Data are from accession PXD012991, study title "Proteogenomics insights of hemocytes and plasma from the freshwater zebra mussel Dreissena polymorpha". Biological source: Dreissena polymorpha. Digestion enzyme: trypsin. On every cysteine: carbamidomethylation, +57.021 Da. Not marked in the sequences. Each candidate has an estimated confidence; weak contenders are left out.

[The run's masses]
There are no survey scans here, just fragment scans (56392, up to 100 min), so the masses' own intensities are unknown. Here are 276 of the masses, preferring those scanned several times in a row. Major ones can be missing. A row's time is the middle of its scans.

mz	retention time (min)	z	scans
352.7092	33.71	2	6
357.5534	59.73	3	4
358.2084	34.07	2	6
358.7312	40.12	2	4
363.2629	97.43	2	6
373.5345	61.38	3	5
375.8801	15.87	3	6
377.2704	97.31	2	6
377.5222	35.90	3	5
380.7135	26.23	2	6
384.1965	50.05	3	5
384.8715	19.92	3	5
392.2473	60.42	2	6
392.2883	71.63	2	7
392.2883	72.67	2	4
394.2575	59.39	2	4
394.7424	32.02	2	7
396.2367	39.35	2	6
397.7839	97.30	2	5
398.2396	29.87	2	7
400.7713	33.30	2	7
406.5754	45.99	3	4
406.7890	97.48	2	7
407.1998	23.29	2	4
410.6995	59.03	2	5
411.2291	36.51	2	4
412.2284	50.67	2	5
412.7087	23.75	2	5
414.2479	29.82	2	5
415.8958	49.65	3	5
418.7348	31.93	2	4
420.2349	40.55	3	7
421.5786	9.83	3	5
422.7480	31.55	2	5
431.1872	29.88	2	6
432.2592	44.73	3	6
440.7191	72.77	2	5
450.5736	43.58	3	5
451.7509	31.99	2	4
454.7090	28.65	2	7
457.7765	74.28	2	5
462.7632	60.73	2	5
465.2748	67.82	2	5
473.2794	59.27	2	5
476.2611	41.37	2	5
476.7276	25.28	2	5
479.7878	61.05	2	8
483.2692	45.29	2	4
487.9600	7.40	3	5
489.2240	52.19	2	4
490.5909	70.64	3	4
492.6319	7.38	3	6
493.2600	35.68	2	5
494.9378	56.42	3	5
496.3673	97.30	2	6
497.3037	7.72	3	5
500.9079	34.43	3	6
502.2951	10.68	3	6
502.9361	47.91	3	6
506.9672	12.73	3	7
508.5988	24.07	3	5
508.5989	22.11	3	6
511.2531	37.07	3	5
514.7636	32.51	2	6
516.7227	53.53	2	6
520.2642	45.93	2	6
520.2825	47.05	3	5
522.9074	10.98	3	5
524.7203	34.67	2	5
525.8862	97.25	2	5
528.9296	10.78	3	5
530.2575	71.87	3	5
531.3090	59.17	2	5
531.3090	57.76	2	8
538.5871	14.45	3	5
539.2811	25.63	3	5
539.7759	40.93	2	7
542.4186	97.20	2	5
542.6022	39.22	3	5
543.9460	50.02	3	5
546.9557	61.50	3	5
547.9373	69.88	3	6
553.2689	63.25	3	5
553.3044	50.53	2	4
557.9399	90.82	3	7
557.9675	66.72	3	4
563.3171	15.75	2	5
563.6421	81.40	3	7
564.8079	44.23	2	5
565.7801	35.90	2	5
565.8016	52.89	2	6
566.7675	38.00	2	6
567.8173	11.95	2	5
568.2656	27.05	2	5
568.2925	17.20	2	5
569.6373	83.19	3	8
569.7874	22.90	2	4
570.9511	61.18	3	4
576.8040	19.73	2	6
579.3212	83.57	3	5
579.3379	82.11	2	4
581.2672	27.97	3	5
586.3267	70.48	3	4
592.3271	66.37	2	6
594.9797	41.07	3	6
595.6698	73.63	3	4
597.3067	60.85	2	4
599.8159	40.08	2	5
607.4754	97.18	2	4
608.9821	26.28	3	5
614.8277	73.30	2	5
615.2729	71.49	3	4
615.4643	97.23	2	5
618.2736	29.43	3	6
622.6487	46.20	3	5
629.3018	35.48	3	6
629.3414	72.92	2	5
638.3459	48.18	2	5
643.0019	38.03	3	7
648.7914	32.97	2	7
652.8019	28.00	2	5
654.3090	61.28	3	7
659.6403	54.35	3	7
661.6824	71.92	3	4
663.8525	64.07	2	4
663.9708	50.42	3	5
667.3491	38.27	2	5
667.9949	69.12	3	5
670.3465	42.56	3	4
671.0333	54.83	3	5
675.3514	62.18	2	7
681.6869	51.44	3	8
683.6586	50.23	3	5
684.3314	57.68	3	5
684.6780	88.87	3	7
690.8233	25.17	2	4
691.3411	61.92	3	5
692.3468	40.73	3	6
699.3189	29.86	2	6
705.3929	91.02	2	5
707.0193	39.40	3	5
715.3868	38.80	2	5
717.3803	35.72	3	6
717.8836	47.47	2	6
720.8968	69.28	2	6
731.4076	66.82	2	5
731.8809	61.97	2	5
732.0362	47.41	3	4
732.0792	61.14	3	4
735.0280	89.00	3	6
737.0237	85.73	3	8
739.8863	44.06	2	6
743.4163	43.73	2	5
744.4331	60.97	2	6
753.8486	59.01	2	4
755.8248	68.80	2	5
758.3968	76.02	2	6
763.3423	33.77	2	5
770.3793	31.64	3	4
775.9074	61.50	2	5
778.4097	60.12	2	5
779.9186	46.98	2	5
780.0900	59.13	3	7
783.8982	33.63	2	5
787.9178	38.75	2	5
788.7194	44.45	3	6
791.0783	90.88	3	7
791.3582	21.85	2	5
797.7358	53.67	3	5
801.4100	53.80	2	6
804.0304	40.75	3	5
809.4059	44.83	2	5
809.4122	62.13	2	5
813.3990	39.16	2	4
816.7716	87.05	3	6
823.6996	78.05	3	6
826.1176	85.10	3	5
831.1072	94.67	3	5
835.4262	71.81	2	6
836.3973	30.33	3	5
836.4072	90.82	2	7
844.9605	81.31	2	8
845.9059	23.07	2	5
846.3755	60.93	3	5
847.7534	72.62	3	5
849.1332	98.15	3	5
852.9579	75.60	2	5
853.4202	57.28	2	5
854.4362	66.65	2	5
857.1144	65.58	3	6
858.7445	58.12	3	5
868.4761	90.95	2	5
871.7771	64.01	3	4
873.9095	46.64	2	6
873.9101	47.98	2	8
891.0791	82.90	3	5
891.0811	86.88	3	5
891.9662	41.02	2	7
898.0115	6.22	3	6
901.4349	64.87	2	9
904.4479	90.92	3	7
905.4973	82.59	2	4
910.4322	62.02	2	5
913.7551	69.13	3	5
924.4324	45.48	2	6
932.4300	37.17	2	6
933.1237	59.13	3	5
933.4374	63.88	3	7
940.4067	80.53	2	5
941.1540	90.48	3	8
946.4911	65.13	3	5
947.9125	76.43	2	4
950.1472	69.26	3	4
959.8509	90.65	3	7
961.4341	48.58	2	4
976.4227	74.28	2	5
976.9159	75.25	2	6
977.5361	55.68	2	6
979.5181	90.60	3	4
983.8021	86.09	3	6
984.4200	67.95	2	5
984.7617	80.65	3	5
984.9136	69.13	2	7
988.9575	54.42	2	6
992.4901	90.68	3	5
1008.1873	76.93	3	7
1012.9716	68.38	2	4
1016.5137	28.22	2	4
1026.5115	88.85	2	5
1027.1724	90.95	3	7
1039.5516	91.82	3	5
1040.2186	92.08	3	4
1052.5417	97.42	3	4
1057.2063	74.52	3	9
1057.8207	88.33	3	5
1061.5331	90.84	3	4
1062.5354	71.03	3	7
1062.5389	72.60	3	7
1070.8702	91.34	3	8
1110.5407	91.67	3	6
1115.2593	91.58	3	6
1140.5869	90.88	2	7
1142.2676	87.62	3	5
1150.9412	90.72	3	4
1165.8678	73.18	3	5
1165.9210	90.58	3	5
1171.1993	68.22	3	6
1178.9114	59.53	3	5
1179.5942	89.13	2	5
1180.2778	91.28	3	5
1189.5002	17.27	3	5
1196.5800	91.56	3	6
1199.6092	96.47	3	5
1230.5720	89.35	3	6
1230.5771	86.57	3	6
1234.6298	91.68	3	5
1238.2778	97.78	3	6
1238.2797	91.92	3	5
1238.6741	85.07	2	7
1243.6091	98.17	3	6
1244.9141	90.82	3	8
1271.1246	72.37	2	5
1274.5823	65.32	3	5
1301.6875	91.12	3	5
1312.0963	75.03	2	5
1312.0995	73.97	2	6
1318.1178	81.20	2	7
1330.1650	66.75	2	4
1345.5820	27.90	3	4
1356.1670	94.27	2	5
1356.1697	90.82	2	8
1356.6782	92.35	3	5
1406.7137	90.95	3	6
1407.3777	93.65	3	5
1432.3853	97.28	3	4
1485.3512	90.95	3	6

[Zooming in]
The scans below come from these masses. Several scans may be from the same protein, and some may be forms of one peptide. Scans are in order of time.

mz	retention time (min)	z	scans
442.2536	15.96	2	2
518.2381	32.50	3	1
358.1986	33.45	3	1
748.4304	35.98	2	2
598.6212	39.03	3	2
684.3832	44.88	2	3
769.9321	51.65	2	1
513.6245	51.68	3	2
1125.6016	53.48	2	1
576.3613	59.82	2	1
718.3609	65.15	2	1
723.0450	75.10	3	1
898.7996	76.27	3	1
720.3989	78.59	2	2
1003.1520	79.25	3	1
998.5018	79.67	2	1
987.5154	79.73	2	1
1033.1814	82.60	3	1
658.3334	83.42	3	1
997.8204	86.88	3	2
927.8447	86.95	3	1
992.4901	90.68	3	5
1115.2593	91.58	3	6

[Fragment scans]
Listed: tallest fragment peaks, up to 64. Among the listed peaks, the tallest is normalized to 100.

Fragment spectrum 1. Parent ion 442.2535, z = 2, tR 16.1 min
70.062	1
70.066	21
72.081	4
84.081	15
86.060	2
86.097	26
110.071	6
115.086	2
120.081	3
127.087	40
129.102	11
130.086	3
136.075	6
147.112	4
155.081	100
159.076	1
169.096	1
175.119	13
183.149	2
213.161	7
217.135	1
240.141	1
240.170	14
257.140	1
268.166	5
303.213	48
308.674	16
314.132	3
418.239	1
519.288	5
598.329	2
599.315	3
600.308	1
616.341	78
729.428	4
Peaks accounted for: y1 (175.119), y2 (303.213), y3 (418.239), y4 (519.288), y5 (616.341), y5++ (308.674), y6 (729.428), b2 (155.081), b3 (268.166), y5-H2O (598.329), y5-NH3 (599.315), a2 (127.087), a3 (240.170), internal-PTD (314.132), Imm-P (70.066), Imm-K-NH3 (84.081), Imm-L/I (86.097)
Proposed peptide: GPIPTDKR (very strong, 99%)
Protein: ATP synthase subunit beta (DPMN_063231, A0A9D4HJY7)

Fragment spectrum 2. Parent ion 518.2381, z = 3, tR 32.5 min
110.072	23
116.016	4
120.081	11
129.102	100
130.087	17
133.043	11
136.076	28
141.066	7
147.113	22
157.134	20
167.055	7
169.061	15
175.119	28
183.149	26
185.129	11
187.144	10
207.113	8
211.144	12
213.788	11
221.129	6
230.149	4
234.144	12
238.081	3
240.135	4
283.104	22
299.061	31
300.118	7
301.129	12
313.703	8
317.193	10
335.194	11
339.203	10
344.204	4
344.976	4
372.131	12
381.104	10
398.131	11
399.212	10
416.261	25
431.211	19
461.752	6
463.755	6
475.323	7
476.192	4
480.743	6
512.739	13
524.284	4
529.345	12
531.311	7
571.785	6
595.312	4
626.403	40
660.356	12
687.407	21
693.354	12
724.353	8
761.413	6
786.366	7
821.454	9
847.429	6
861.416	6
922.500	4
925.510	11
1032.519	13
Peaks accounted for: y1 (147.113), y2 (234.144), y3 (335.194), y5 (595.312), y6 (724.353), y7 (861.416), y7++ (431.211), y8++ (512.739), y1-H2O (129.102), y1-NH3 (130.087), y5-CH4SO (531.311), y6-CH4SO (660.356), y7-CH4SO++ (399.212), y8-CH4SO++ (480.743), b2-H2O (169.061), b3-H2O (283.104), b4-H2O (398.131), Imm-H (110.072), Imm-Y (136.076)
Proposed peptide: EGNDLYHEM[Oxidation]ITSK (very strong, 99%)
Protein: ATP synthase subunit beta (DPMN_063231, A0A9D4HJY7)
Probable co-eluting peptide: KAGLKEPSDPLVAAR [z=3] - y1 (175.119), y3 (317.193), y4 (416.261), y5 (529.345), y9 (925.510)

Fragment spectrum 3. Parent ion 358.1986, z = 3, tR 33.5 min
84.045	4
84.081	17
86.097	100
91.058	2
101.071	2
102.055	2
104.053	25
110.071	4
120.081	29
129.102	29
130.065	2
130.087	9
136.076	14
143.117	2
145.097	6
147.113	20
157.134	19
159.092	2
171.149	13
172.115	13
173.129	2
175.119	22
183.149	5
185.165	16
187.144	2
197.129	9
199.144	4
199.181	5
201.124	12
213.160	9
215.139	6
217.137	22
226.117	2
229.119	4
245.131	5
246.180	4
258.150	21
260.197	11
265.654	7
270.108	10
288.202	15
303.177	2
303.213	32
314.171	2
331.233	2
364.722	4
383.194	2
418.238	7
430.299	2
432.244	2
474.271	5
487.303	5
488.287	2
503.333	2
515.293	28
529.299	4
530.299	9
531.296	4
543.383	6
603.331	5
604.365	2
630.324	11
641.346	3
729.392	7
Peaks accounted for: y1 (175.119), y2 (303.213), y3 (418.238), y4 (515.293), y4++ (258.150), y5 (630.324), y6 (729.392), b2 (245.131), a2 (217.137), internal-VV-CO (171.149), internal-LV-CO (185.165), internal-VV (199.144), internal-LV (213.160), internal-VVD (314.171), Imm-K-NH3 (84.081), Imm-L/I (86.097), Imm-M (104.053)
Proposed peptide: MLVVDPDKR (very strong, 99%)
Protein: Stress-activated protein kinase JNK (DPMN_032733, A0A9D4RIJ2)

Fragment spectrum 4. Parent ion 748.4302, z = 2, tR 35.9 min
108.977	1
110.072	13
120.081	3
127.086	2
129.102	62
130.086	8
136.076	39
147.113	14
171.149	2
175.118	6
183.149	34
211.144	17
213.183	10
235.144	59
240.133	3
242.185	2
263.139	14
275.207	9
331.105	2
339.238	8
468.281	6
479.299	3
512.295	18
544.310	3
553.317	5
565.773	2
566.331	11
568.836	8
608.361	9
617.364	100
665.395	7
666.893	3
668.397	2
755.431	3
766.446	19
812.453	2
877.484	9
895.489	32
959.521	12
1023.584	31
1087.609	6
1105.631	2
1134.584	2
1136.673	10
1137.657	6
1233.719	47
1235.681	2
Peaks accounted for: y1 (147.113), y2 (275.207), y4 (479.299), y5 (566.331), y6 (665.395), y7 (766.446), y8 (895.489), y9 (1023.584), y9++ (512.295), y10 (1136.673), y10++ (568.836), y11 (1233.719), y11++ (617.364), y12++ (666.893), b2 (263.139), y1-H2O (129.102), y1-NH3 (130.086), y8-H2O (877.484), y11-H2O++ (608.361), a2 (235.144), internal-PL-CO (183.149), internal-PL (211.144), internal-LK (242.185), internal-PLK (339.238), internal-PLKE (468.281), internal-PLKETV (668.397), Imm-F (120.081), Imm-Y (136.076)
Proposed peptide: YVPLKETVSGFKK (very strong, 99%)
Protein: ATP synthase subunit beta (DPMN_063231, A0A9D4HJY7)

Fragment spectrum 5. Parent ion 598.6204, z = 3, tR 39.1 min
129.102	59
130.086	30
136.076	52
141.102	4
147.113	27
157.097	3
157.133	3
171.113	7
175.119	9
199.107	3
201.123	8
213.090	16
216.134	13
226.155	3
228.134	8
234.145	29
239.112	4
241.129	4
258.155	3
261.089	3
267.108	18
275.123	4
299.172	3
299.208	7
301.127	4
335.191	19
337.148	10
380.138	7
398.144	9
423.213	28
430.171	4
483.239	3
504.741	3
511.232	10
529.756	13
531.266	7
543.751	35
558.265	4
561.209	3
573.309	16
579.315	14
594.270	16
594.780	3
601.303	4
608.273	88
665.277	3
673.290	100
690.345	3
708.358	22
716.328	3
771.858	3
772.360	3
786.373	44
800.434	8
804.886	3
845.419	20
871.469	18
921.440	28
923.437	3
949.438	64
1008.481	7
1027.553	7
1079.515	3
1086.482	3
Compared with scan 2, this peptide measures about 241.15 Da heavier. Shared peaks include scan 2's y1, y2 and y3.
Peaks accounted for: y1 (147.113), y2 (234.145), y3 (335.191), y5 (579.315), y6 (708.358), y7 (845.419), y7++ (423.213), y8 (1008.481), y8++ (504.741), b2 (258.155), b5 (558.265), b6 (673.290), b6++ (337.148), b7 (786.373), b8 (949.438), b9++ (543.751), b10++ (608.273), y1-H2O (129.102), y1-NH3 (130.086), y2-H2O (216.134), y6-H2O (690.345), b2-NH3 (241.129), b11-NH3++ (665.277), b13-H2O++ (771.858), a8 (921.440), internal-HE-CO (239.112), internal-EM (261.089), internal-HE (267.108), internal-YH (301.127), internal-YHE (430.171), internal-HEMI (511.232), internal-YHEM (561.209), Imm-Y (136.076), b13-H2O++ isotope (772.360)
Proposed peptide: TREGNDLYHEMITSK (very strong, 99%)
Protein: ATP synthase subunit beta (DPMN_063231, A0A9D4HJY7)

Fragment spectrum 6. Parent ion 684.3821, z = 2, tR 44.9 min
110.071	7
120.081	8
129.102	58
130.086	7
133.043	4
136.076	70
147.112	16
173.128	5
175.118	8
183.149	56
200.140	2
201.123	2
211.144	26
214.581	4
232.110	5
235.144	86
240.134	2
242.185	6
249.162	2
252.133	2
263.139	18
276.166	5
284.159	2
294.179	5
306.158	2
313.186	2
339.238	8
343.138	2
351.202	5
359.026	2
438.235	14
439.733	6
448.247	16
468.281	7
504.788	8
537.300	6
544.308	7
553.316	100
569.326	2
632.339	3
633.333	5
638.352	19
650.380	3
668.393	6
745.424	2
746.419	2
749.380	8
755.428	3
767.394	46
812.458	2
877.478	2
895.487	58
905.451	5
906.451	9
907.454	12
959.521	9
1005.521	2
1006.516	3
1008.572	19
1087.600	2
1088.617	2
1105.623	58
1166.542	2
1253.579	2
Against scan 4, the neutral mass is about 128.10 Da lighter. The peaks in common include that scan's b2 and y1. Moved by the same mass: that scan's y4 to 351.202 (y3 here), y5 to 438.235 (y4 here), y6 to 537.300 (y5 here), y7 to 638.352 (y6 here), y8 to 767.394 (y7 here).
Peaks accounted for: y1 (147.112), y2 (294.179), y3 (351.202), y4 (438.235), y5 (537.300), y6 (638.352), y7 (767.394), y8 (895.487), y8++ (448.247), y9 (1008.572), y9++ (504.788), y10 (1105.623), y10++ (553.316), b2 (263.139), y1-H2O (129.102), y1-NH3 (130.086), y7-H2O (749.380), y8-H2O (877.478), y8-NH3++ (439.733), y10-H2O++ (544.308), a2 (235.144), internal-TV-CO (173.128), internal-PL-CO (183.149), internal-TV (201.123), internal-PL (211.144), internal-LK (242.185), internal-PLK (339.238), internal-PLKE (468.281), internal-PLKET (569.326), internal-PLKETV (668.393), Imm-F (120.081), Imm-Y (136.076)
Proposed peptide: YVPLKETVSGFK (very strong, 99%)
Protein: ATP synthase subunit beta (DPMN_063231, A0A9D4HJY7)

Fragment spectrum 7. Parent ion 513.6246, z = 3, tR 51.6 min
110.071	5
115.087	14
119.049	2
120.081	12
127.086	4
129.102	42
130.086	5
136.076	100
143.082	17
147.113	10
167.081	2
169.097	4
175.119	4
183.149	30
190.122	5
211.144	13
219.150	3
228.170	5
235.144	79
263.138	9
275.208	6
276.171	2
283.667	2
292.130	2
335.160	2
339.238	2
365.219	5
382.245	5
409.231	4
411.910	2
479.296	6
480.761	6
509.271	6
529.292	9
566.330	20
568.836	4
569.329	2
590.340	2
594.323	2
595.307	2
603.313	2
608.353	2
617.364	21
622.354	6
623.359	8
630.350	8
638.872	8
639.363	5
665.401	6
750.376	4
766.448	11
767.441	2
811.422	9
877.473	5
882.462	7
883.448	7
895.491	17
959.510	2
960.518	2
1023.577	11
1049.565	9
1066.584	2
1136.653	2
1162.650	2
Compared with scan 4, this peptide measures about 43.01 Da heavier. The peaks in common include that scan's b2, y1, y2, y4, y5, y6, y7 and y8. Moved by the same mass, divided by the ion's charge: that scan's y9 to 1066.584, y10++ to 590.340, y11++ to 638.872.
Peaks accounted for: y1 (147.113), y2 (275.208), y4 (479.296), y5 (566.330), y5++ (283.667), y6 (665.401), y7 (766.448), y8 (895.491), y9 (1066.584), y10++ (590.340), y11++ (638.872), b2 (263.138), y1-H2O (129.102), y1-NH3 (130.086), y8-H2O (877.473), y9-NH3 (1049.565), y10-NH3 (1162.650), y11-NH3++ (630.350), a2 (235.144), internal-PL-CO (183.149), internal-PL (211.144), internal-FK (276.171), internal-SGF (292.130), internal-PLK[Carbamyl] (382.245), Imm-F (120.081), Imm-Y (136.076)
Proposed peptide: YVPLK[Carbamyl]ETVSGFKK (moderate, 75%); or [Carbamyl]-YVPLKETVSGFKK (very weak, 10%)
Localization is not certain.
Protein: ATP synthase subunit beta (DPMN_063231, A0A9D4HJY7)

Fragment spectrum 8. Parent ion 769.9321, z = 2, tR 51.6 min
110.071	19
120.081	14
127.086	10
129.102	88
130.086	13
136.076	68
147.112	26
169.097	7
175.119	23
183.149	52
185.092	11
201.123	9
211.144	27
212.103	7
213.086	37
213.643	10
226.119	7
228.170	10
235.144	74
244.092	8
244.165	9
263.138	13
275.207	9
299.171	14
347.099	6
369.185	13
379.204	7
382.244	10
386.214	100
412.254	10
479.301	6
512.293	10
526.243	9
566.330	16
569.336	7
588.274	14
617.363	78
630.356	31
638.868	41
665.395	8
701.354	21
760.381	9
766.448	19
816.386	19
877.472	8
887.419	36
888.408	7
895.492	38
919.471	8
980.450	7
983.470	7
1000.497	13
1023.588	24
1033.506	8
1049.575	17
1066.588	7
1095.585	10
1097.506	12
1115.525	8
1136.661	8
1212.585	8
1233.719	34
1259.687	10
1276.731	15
Peaks accounted for: -
Proposed peptide: unidentified

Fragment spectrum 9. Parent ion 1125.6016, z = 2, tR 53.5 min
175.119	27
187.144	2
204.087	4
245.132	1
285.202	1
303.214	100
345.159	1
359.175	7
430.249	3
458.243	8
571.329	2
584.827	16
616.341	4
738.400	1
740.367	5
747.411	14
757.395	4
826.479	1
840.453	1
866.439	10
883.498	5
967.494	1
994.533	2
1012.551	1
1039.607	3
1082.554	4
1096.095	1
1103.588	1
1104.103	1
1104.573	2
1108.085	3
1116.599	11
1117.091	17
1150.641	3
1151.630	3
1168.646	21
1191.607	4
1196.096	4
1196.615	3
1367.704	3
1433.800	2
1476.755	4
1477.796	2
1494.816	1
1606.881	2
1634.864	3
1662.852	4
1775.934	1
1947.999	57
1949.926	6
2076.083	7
Against scan 1, this peptide measures about 1366.70 Da heavier. Shared peaks include that scan's y1, y2 and y5. Shifted by that mass: scan 1's b3 to 1634.864 (b15 here).
Peaks accounted for: y1 (175.119), y2 (303.214), y5 (616.341), y7 (826.479), y8 (883.498), y9 (1039.607), y10 (1168.646), y10++ (584.827), y13++ (747.411), b2 (245.132), b3 (359.175), b4 (458.243), b5 (571.329), b7 (757.395), b10 (1082.554), b12 (1367.704), b15 (1634.864), b18 (1947.999), b19 (2076.083), y2-H2O (285.202), y10-H2O (1150.641), y10-NH3 (1151.630), y13-H2O++ (738.400), y15-NH3 (1662.852), y16-NH3 (1775.934), y18-H2O++ (994.533), b7-NH3 (740.367), a4 (430.249), precursor-H2O++ (1116.599), precursor-NH3++ (1117.091), internal-MNV (345.159)
Proposed peptide: IMNVIGEPIDERGPIPTDKR (very strong, 99%)
Protein: ATP synthase subunit beta (DPMN_063231, A0A9D4HJY7)

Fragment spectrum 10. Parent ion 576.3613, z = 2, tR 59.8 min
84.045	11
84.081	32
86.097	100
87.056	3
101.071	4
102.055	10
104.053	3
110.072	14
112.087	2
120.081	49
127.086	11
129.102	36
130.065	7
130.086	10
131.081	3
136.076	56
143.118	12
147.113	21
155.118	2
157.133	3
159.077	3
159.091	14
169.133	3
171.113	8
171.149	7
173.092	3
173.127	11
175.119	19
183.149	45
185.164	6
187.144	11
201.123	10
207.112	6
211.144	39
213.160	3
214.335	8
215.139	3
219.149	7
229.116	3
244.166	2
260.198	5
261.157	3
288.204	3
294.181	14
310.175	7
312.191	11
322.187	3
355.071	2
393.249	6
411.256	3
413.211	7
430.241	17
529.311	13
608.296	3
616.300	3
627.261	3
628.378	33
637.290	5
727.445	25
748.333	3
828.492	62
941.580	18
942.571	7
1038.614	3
Peaks accounted for: y1 (175.119), y4 (430.241), y5 (529.311), y6 (628.378), y7 (727.445), y8 (828.492), y9 (941.580), b2 (211.144), y4-NH3 (413.211), a2 (183.149), internal-AS-CO (131.081), internal-AS (159.077), internal-TV-CO (173.127), internal-IT-CO (187.144), internal-TV (201.123), internal-IT (215.139), internal-PIT-H2O (294.181), internal-PIT (312.191), Imm-L/I (86.097), Imm-R-NH3 (112.087)
Proposed peptide: IPITVVVPASR (very strong, 99%)
Protein: Tripeptidyl-peptidase 2 (DPMN_141455, A0A9D4G9I2)

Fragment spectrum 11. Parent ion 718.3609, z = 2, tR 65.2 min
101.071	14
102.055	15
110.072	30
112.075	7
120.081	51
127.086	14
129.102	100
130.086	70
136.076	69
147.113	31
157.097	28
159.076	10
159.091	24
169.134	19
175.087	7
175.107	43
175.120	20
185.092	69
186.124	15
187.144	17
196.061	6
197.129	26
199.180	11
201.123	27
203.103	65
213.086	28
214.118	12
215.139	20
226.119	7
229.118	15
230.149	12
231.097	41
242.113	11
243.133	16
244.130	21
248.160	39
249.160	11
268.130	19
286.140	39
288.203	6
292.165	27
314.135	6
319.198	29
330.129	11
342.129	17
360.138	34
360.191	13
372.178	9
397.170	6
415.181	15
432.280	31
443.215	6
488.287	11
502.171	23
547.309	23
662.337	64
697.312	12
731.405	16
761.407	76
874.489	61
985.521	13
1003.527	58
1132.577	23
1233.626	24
Peaks accounted for: y1 (147.113), y2 (248.160), y3 (319.198), y4 (432.280), y5 (547.309), y6 (662.337), y7 (761.407), y8 (874.489), y9 (1003.527), y10 (1132.577), y11 (1233.626), b2 (203.103), y1-H2O (129.102), y1-NH3 (130.086), y2-H2O (230.149), y9-H2O (985.521), b2-H2O (185.092), b3-H2O (286.140), b4-H2O (415.181), a2 (175.107), internal-DL-CO (201.123), internal-TE-H2O (213.086), internal-EL-CO (215.139), internal-DL (229.118), internal-TE (231.097), internal-EL (243.133), internal-VDD (330.129), internal-TEE-H2O (342.129), internal-TEE (360.138), internal-EEL (372.178), internal-LVDD (443.215), Imm-E (102.055)
Proposed peptide: TTTEELVDDLATK (very strong, 99%)
Protein: Phytanoyl-CoA dioxygenase (DPMN_090115, A0A9D4QY18)

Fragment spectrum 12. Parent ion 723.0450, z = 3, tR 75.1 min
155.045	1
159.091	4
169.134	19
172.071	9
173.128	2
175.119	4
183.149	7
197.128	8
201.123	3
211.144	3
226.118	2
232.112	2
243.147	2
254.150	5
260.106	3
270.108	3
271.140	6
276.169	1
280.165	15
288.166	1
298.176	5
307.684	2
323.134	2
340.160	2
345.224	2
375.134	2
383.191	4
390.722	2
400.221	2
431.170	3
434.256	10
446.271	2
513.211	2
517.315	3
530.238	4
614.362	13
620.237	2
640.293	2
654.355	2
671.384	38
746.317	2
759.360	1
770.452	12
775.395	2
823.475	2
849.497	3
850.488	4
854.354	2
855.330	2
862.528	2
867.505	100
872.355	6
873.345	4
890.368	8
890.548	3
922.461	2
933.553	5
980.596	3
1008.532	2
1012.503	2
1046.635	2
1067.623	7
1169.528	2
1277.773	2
Peaks accounted for: y1 (175.119), y3 (345.224), y4 (446.271), y5 (517.315), y6 (614.362), y6++ (307.684), y7 (671.384), y8 (770.452), y9 (867.505), y9++ (434.256), y10 (980.596), y11 (1067.623), b2 (172.071), b3 (271.140), b4 (431.170), b5 (530.238), b7 (746.317), b9 (890.368), y7-NH3 (654.355), y9-H2O (849.497), b2-NH3 (155.045), b5-NH3 (513.211), b9-H2O (872.355), b9-NH3 (873.345), b12-H2O (1169.528), a3 (243.147), internal-PV-CO (169.134), internal-IS-CO (173.128), internal-PI-CO (183.149), internal-PV (197.128), internal-IS (201.123), internal-PI (211.144), internal-GPA (226.118), internal-VC-CO (232.112), internal-PVG (254.150), internal-VC (260.106), internal-SPI-H2O (280.165), internal-SPI (298.176), internal-CVD (375.134)
Proposed peptide: GNVCVDTGSPISIPVGPATLGR (very strong, 99%)
Protein: ATP synthase subunit beta (DPMN_063231, A0A9D4HJY7)

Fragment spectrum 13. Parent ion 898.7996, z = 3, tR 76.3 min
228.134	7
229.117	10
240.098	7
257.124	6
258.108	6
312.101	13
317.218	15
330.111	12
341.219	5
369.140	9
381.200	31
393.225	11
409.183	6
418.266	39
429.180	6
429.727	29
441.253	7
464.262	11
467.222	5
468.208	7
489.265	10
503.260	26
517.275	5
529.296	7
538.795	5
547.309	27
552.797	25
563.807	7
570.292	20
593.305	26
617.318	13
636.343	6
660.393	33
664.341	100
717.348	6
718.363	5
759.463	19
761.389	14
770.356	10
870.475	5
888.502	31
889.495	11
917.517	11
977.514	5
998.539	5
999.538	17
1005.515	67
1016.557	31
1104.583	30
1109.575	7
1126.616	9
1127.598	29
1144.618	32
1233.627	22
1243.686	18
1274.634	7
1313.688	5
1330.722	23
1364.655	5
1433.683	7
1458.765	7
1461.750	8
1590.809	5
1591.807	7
Peaks accounted for: y3 (317.218), y4 (418.266), y5 (547.309), y6 (660.393), y7 (759.463), y8 (888.502), y9 (1016.557), y10 (1144.618), y11 (1243.686), y12 (1330.722), y13 (1461.750), y14 (1590.809), b4 (393.225), b5 (464.262), b6 (593.305), b7 (664.341), b8 (761.389), b8++ (381.200), b9++ (429.727), b10 (1005.515), b10++ (503.260), b11 (1104.583), b11++ (552.797), b12 (1233.627), b12++ (617.318), b13 (1364.655), b24++ (1274.634), y5-H2O (529.296), y9-NH3 (999.538), y10-H2O (1126.616), y10-NH3 (1127.598), y10-H2O++ (563.807), y12-NH3 (1313.688), b14-H2O (1433.683), b14-H2O++ (717.348), a7 (636.343), a10 (977.514), internal-VQ (228.134), internal-VE (229.117), internal-QE-H2O (240.098), internal-QQ (257.124), internal-QE (258.108), internal-HAEA (409.183), internal-PPFV (441.253), internal-PPFVE (570.292), y14 isotope (1591.807)
Proposed peptide: AAIHAEAPPFVEMSVQQEVLETGIK (very strong, 99%)
Protein: ATP synthase subunit beta (DPMN_063231, A0A9D4HJY7)

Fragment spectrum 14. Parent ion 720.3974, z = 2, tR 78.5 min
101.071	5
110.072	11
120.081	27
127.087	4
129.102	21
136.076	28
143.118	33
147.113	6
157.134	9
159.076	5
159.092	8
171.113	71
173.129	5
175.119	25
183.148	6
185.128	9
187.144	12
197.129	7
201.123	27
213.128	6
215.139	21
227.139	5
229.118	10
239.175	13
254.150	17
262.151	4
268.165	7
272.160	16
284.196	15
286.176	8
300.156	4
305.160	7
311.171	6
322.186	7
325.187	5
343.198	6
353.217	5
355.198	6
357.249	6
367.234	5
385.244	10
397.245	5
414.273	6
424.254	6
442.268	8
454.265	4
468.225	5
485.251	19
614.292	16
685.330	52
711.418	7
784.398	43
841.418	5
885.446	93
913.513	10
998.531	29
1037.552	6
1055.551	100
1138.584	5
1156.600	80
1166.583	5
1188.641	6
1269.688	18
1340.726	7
Peaks accounted for: y1 (175.119), y2 (322.186), y3 (485.251), y4 (614.292), y5 (685.330), y6 (784.398), y7 (885.446), y8 (998.531), y9 (1055.551), y10 (1156.600), y11 (1269.688), y12 (1340.726), b2 (171.113), b3 (284.196), b4 (385.244), b5 (442.268), y2-NH3 (305.160), y3-NH3 (468.225), y10-H2O (1138.584), b4-H2O (367.234), b5-H2O (424.254), a2 (143.118), a4 (357.249), a5 (414.273), internal-AL-CO (157.134), internal-TG (159.076), internal-TV-CO (173.129), internal-AL (185.128), internal-LT-CO (187.144), internal-LT-H2O (197.129), internal-TV (201.123), internal-LT (215.139), internal-LTG-H2O (254.150), internal-ALT-H2O (268.165), internal-LTG (272.160), internal-ALT (286.176), internal-VAE (300.156), internal-ALTG (343.198), Imm-F (120.081), Imm-Y (136.076)
Proposed peptide: VALTGLTVAEYFR (very strong, 99%)
Protein: ATP synthase subunit beta (DPMN_063231, A0A9D4HJY7)

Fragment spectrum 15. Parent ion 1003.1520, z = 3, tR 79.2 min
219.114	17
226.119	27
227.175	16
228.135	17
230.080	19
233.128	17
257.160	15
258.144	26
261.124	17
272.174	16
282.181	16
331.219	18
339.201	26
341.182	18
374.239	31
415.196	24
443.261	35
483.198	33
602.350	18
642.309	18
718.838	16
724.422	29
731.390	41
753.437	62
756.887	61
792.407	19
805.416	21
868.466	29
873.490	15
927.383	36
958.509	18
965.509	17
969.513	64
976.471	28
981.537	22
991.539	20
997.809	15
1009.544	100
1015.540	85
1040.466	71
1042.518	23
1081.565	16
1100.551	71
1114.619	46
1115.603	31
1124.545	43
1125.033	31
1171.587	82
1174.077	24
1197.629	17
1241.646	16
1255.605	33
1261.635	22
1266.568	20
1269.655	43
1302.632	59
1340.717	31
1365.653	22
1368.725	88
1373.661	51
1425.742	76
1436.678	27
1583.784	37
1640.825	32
Peaks accounted for: y3 (374.239), y5 (602.350), y6 (731.390), y8 (958.509), y9 (1015.540), y10 (1114.619), y11 (1261.635), b2 (227.175), b8 (927.383), b9 (1040.466), b11 (1266.568), b12 (1365.653), b13 (1436.678), b13++ (718.838), y2-H2O (257.160), y2-NH3 (258.144), y19-H2O++ (1100.551), b9-CH4SO (976.471)
Proposed peptide: ILDGEM[Oxidation]DHIPEVAFYM[Oxidation]VGNIEEVVQK (very strong, 99%)
Protein: ATP synthase subunit beta (DPMN_063231, A0A9D4HJY7)

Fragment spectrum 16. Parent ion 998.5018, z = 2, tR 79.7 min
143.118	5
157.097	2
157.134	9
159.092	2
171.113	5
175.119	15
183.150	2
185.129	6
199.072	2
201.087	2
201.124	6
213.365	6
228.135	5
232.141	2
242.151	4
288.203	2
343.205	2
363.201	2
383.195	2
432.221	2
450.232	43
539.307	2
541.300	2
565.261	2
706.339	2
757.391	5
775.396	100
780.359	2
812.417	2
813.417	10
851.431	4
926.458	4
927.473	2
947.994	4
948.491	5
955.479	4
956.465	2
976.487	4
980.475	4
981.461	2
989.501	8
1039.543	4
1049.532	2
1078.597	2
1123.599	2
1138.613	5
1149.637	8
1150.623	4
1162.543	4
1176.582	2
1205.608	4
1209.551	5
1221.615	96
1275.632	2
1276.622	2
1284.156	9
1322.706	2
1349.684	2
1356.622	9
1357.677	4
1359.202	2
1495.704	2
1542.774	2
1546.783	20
Peaks accounted for: -
Proposed peptide: no confident match

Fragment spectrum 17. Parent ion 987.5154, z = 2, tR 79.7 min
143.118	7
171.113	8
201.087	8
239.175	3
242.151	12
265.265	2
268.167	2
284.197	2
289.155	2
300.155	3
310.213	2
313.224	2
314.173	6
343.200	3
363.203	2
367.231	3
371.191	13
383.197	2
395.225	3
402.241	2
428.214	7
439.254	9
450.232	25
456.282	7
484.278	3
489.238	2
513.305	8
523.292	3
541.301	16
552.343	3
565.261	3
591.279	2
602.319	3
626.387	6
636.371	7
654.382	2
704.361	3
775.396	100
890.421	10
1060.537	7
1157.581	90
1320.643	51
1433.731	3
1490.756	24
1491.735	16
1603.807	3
Peaks accounted for: y3 (363.203), y4 (450.232), y5 (565.261), y7 (775.396), y8 (890.421), y10 (1060.537), y11 (1157.581), y12 (1320.643), y13 (1433.731), y14 (1490.756), b2 (171.113), b3 (242.151), b4 (371.191), b5 (484.278), b6 (541.301), b7 (654.382), b6-H2O (523.292), b7-H2O (636.371), a2 (143.118), a4 (343.200), a5 (456.282), a6 (513.305), a7 (626.387), internal-AE (201.087), internal-PAV (268.167), internal-LGI (284.197), internal-ELG (300.155), internal-IAE (314.173), internal-PAVD (383.197)
Proposed peptide: GIAELGIYPAVDPLDSTSR (very strong, 99%)
Protein: ATP synthase subunit beta (DPMN_063231, A0A9D4HJY7)

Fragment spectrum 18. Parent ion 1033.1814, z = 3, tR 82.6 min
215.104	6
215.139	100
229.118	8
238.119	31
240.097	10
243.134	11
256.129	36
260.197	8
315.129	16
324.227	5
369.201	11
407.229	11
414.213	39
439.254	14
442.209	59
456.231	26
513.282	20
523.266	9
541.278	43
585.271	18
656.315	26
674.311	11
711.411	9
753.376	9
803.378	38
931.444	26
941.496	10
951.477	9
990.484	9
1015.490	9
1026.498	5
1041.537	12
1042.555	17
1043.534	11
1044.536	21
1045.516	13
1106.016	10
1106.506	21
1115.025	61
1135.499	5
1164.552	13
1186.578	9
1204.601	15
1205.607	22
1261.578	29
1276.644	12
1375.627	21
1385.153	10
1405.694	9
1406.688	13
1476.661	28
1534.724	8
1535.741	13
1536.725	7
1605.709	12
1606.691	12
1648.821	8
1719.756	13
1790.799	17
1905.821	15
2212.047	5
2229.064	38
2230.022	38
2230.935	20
Peaks accounted for: y3 (369.201), y4 (456.231), y5 (585.271), y6 (656.315), y7 (803.378), y8 (931.444), y9 (1044.536), y11 (1261.578), y12 (1375.627), y13 (1476.661), y14 (1605.709), y15 (1719.756), y16 (1790.799), y17 (1905.821), y20 (2229.064), y20++ (1115.025), y21++ (1164.552), y25++ (1385.153), b2 (215.139), y9-H2O (1026.498), y20-NH3 (2212.047), y20-H2O++ (1106.016), y20-NH3++ (1106.506), internal-LD (229.118), internal-PSA-H2O (238.119), internal-PSA (256.129), internal-ANE (315.129), internal-LIP (324.227), internal-PLLD (439.254), internal-PSAW (442.209), internal-PSAWV (541.278)
Proposed peptide: TLIPSAWVPLLDANETNGCLQFAESGHR at M+1 (very strong, 99%)
Protein: Phytanoyl-CoA dioxygenase (DPMN_090115, A0A9D4QY18)

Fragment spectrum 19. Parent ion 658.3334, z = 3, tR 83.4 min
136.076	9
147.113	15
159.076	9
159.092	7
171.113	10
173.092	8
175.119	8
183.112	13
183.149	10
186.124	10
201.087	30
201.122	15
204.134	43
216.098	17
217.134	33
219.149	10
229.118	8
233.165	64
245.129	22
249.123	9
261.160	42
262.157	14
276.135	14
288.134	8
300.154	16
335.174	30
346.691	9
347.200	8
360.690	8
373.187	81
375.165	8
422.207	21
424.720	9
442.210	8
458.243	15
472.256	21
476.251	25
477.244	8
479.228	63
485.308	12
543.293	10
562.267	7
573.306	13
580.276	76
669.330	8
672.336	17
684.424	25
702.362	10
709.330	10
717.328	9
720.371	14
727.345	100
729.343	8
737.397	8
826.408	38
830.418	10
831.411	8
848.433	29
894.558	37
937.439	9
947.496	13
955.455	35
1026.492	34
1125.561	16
Peaks accounted for: y1 (147.113), y2 (204.134), y3 (335.174), y4 (422.207), y5 (479.228), y6 (580.276), y7 (727.345), y8 (826.408), y9 (955.455), y10 (1026.492), y11 (1125.561), b2 (261.160), b4 (476.251), b5 (573.306), b6 (720.371), b7 (848.433), b8 (947.496), y2-H2O (186.124), y6-H2O (562.267), y7-H2O (709.330), y9-H2O (937.439), b4-H2O (458.243), b6-H2O (702.362), b7-H2O (830.418), b7-NH3 (831.411), a2 (233.165), internal-TG (159.076), internal-VA (171.113), internal-AE-CO (173.092), internal-LS-H2O (183.112), internal-AE (201.087), internal-LS (201.122), internal-SQ (216.098), internal-PF-CO (217.134), internal-EV (229.118), internal-PF (245.129), internal-FT (249.123), internal-FQ (276.135), internal-VAE (300.154), internal-QPF (373.187), internal-PFQV (472.256), internal-PFQVA (543.293), internal-PFQVAE (672.336)
Proposed peptide: FLSQPFQVAEVFTGSMGK (very strong, 99%)
Protein: ATP synthase subunit beta (DPMN_063231, A0A9D4HJY7)

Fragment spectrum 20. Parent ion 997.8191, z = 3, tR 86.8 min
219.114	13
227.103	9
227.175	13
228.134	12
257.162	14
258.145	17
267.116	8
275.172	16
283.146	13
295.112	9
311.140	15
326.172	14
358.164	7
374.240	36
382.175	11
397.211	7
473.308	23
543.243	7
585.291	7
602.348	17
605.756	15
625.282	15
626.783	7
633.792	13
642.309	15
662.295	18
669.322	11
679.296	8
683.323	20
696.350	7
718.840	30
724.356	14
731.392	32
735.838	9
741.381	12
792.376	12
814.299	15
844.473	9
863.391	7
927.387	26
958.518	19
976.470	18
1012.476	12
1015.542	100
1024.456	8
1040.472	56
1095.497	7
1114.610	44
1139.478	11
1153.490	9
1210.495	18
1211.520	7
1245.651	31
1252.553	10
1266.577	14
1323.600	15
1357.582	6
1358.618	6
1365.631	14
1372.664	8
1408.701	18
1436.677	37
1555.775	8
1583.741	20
Against scan 15, this peptide measures about 16.00 Da lighter. Recurring here: scan 15's b13, b13++, y3, y5, y6, y8, y9 and y10. Shifted by that mass: scan 15's y11 to 1245.651.
Peaks accounted for: y2 (275.172), y3 (374.240), y4 (473.308), y5 (602.348), y6 (731.392), y7 (844.473), y8 (958.518), y9 (1015.542), y10 (1114.610), y11 (1245.651), y12 (1408.701), y13 (1555.775), b2 (227.175), b8 (927.387), b9 (1040.472), b11 (1266.577), b11++ (633.792), b12 (1365.631), b12++ (683.323), b13 (1436.677), b13++ (718.840), b14 (1583.741), b14++ (792.376), y2-H2O (257.162), y2-NH3 (258.145), y12-NH3++ (696.350), b8-CH4SO (863.391), b9-CH4SO (976.470), a9 (1012.476), internal-AF (219.114), internal-PE (227.103), internal-NI (228.134), internal-YM-CO (267.116), internal-FY-CO (283.146), internal-YM (295.112), internal-FY (311.140), internal-PEV (326.172), internal-EEV (358.164), internal-AFY (382.175), internal-PEVA (397.211)
Proposed peptide: ILDGEM[Oxidation]DHIPEVAFYMVGNIEEVVQK (very strong, 99%)
Protein: ATP synthase subunit beta (DPMN_063231, A0A9D4HJY7)

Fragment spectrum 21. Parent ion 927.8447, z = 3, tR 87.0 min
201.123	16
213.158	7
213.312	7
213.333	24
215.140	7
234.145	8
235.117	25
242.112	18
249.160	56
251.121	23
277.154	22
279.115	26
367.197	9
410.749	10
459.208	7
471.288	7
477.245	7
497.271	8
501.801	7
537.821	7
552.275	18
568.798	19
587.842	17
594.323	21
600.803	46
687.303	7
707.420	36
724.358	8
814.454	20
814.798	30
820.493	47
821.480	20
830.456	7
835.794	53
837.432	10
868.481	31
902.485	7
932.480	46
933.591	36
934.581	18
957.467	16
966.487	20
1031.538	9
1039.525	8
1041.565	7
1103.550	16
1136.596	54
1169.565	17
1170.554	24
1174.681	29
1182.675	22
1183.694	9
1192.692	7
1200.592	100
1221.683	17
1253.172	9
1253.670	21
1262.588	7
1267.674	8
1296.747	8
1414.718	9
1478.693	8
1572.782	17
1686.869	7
Peaks accounted for: y2 (234.145), y6 (724.358), y7 (837.432), y8 (966.487), y9 (1103.550), y9++ (552.275), y10 (1200.592), y10++ (600.803), y12 (1414.718), y14 (1572.782), y23++ (1253.172), y23+++ (835.794), b2 (277.154), b12 (1296.747), y8-CH4SO (902.485), y10-CH4SO (1136.596), y10-CH4SO++ (568.798), b11-NH3 (1192.692), a2 (249.160), internal-PPAT (367.197), internal-LPHE (477.245), internal-PATQV (497.271), internal-PPATQV (594.323), y23++ isotope (1253.670)
Proposed peptide: YLPPATQVILISATLPHEILEM[Oxidation]TSK (strong, 90%)
Protein: RNA helicase (DPMN_097109, A0A9D4R4A0)

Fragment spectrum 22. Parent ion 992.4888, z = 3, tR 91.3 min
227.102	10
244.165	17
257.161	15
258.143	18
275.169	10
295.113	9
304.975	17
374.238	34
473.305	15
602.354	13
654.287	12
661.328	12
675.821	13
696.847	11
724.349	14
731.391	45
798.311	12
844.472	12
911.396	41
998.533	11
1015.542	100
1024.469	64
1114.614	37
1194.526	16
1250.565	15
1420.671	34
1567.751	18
Against scan 20, the neutral mass is about 15.99 Da lighter. Recurring here: scan 20's y2, y3, y4, y5, y6, y7, y9 and y10. Shifted by that mass: scan 20's b8 to 911.396, b9 to 1024.469, b11 to 1250.565, b13 to 1420.671, b14 to 1567.751.
Peaks accounted for: y2 (275.169), y3 (374.238), y4 (473.305), y5 (602.354), y6 (731.391), y7 (844.472), y9 (1015.542), y10 (1114.614), b8 (911.396), b9 (1024.469), b11 (1250.565), b13 (1420.671), b14 (1567.751), y2-H2O (257.161), y2-NH3 (258.143), y9-NH3 (998.533), internal-PE (227.102)
Proposed peptide: ILDGEMDHIPEVAFYMVGNIEEVVQK (very strong, 99%)
Protein: ATP synthase subunit beta (DPMN_063231, A0A9D4HJY7)

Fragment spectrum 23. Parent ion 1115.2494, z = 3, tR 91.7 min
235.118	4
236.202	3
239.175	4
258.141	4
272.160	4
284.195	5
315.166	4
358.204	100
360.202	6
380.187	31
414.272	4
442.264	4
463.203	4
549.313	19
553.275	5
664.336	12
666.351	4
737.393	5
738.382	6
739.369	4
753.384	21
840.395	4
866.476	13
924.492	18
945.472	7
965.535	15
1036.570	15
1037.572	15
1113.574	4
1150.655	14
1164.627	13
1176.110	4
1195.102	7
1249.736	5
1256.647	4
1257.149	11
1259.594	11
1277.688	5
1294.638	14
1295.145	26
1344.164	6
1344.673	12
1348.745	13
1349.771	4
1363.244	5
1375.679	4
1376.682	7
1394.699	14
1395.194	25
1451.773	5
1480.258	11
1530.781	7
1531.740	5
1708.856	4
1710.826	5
Peaks accounted for: y4 (549.313), y5 (664.336), y7 (924.492), y8 (1037.572), y9 (1150.655), y10 (1249.736), y18++ (1113.574), y19++ (1195.102), y20++ (1259.594), y21++ (1295.145), y22++ (1344.673), y23++ (1395.194), y25++ (1480.258), y26++ (1530.781), b3 (284.195), b5 (442.264), a5 (414.272), internal-LTG (272.160)
Proposed peptide: VALTGLTVAEYFRDQ[Deamidated]EGQDVLLFIDNIFR (weak, 50%); or VALTGLTVAEYFRDQEGQ[Deamidated]DVLLFIDNIFR (weak, 45%)
Localization is not certain.
Protein: ATP synthase subunit beta (DPMN_063231, A0A9D4HJY7)

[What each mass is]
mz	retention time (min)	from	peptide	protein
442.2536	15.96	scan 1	GPIPTDKR	ATP synthase subunit beta (A0A9D4HJY7)
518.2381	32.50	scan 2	EGNDLYHEM[Oxidation]ITSK	ATP synthase subunit beta (A0A9D4HJY7)
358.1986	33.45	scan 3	MLVVDPDKR	Stress-activated protein kinase JNK (A0A9D4RIJ2)
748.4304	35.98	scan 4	YVPLKETVSGFKK	ATP synthase subunit beta (A0A9D4HJY7)
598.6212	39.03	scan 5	TREGNDLYHEMITSK	ATP synthase subunit beta (A0A9D4HJY7)
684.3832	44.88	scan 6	YVPLKETVSGFK	ATP synthase subunit beta (A0A9D4HJY7)
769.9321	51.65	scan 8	unknown	-
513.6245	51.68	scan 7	YVPLK[Carbamyl]ETVSGFKK (site uncertain)	ATP synthase subunit beta (A0A9D4HJY7)
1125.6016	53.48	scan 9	IMNVIGEPIDERGPIPTDKR	ATP synthase subunit beta (A0A9D4HJY7)
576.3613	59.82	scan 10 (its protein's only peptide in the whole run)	IPITVVVPASR	Tripeptidyl-peptidase 2 (A0A9D4G9I2) (rests on one peptide)
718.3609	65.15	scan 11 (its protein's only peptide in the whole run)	TTTEELVDDLATK	Phytanoyl-CoA dioxygenase (A0A9D4QY18) (rests on one peptide)
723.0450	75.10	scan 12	GNVCVDTGSPISIPVGPATLGR	ATP synthase subunit beta (A0A9D4HJY7)
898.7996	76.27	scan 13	AAIHAEAPPFVEMSVQQEVLETGIK	ATP synthase subunit beta (A0A9D4HJY7)
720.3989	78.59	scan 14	VALTGLTVAEYFR	ATP synthase subunit beta (A0A9D4HJY7)
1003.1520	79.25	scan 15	ILDGEM[Oxidation]DHIPEVAFYM[Oxidation]VGNIEEVVQK	ATP synthase subunit beta (A0A9D4HJY7)
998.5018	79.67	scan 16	unknown	-
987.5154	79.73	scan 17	GIAELGIYPAVDPLDSTSR	ATP synthase subunit beta (A0A9D4HJY7)
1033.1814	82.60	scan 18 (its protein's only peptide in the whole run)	TLIPSAWVPLLDANETNGCLQFAESGHR at M+1	Phytanoyl-CoA dioxygenase (A0A9D4QY18) (rests on one peptide)
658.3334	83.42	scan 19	FLSQPFQVAEVFTGSMGK	ATP synthase subunit beta (A0A9D4HJY7)
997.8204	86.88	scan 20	ILDGEM[Oxidation]DHIPEVAFYMVGNIEEVVQK	ATP synthase subunit beta (A0A9D4HJY7)
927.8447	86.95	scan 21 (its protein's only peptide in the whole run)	YLPPATQVILISATLPHEILEM[Oxidation]TSK	RNA helicase (A0A9D4R4A0) (rests on one peptide)
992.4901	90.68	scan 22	ILDGEMDHIPEVAFYMVGNIEEVVQK	ATP synthase subunit beta (A0A9D4HJY7)
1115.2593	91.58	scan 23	VALTGLTVAEYFRDQ[Deamidated]EGQDVLLFIDNIFR (site uncertain)	ATP synthase subunit beta (A0A9D4HJY7)

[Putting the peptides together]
- Scans 1, 2, 4, 5, 6, 7, 9, 12, 13, 14, 15, 17, 19, 20, 22 and 23: 13 peptides of ATP synthase subunit beta (DPMN_063231, A0A9D4HJY7). These scans cover residues 117-183, 235-249, 277-305, 383-401 and 458-514 of its 523 residues.
- Scans 11 and 18: 2 peptides of Phytanoyl-CoA dioxygenase (DPMN_090115, A0A9D4QY18). These scans cover residues 65-77 and 178-205 of its 235 residues.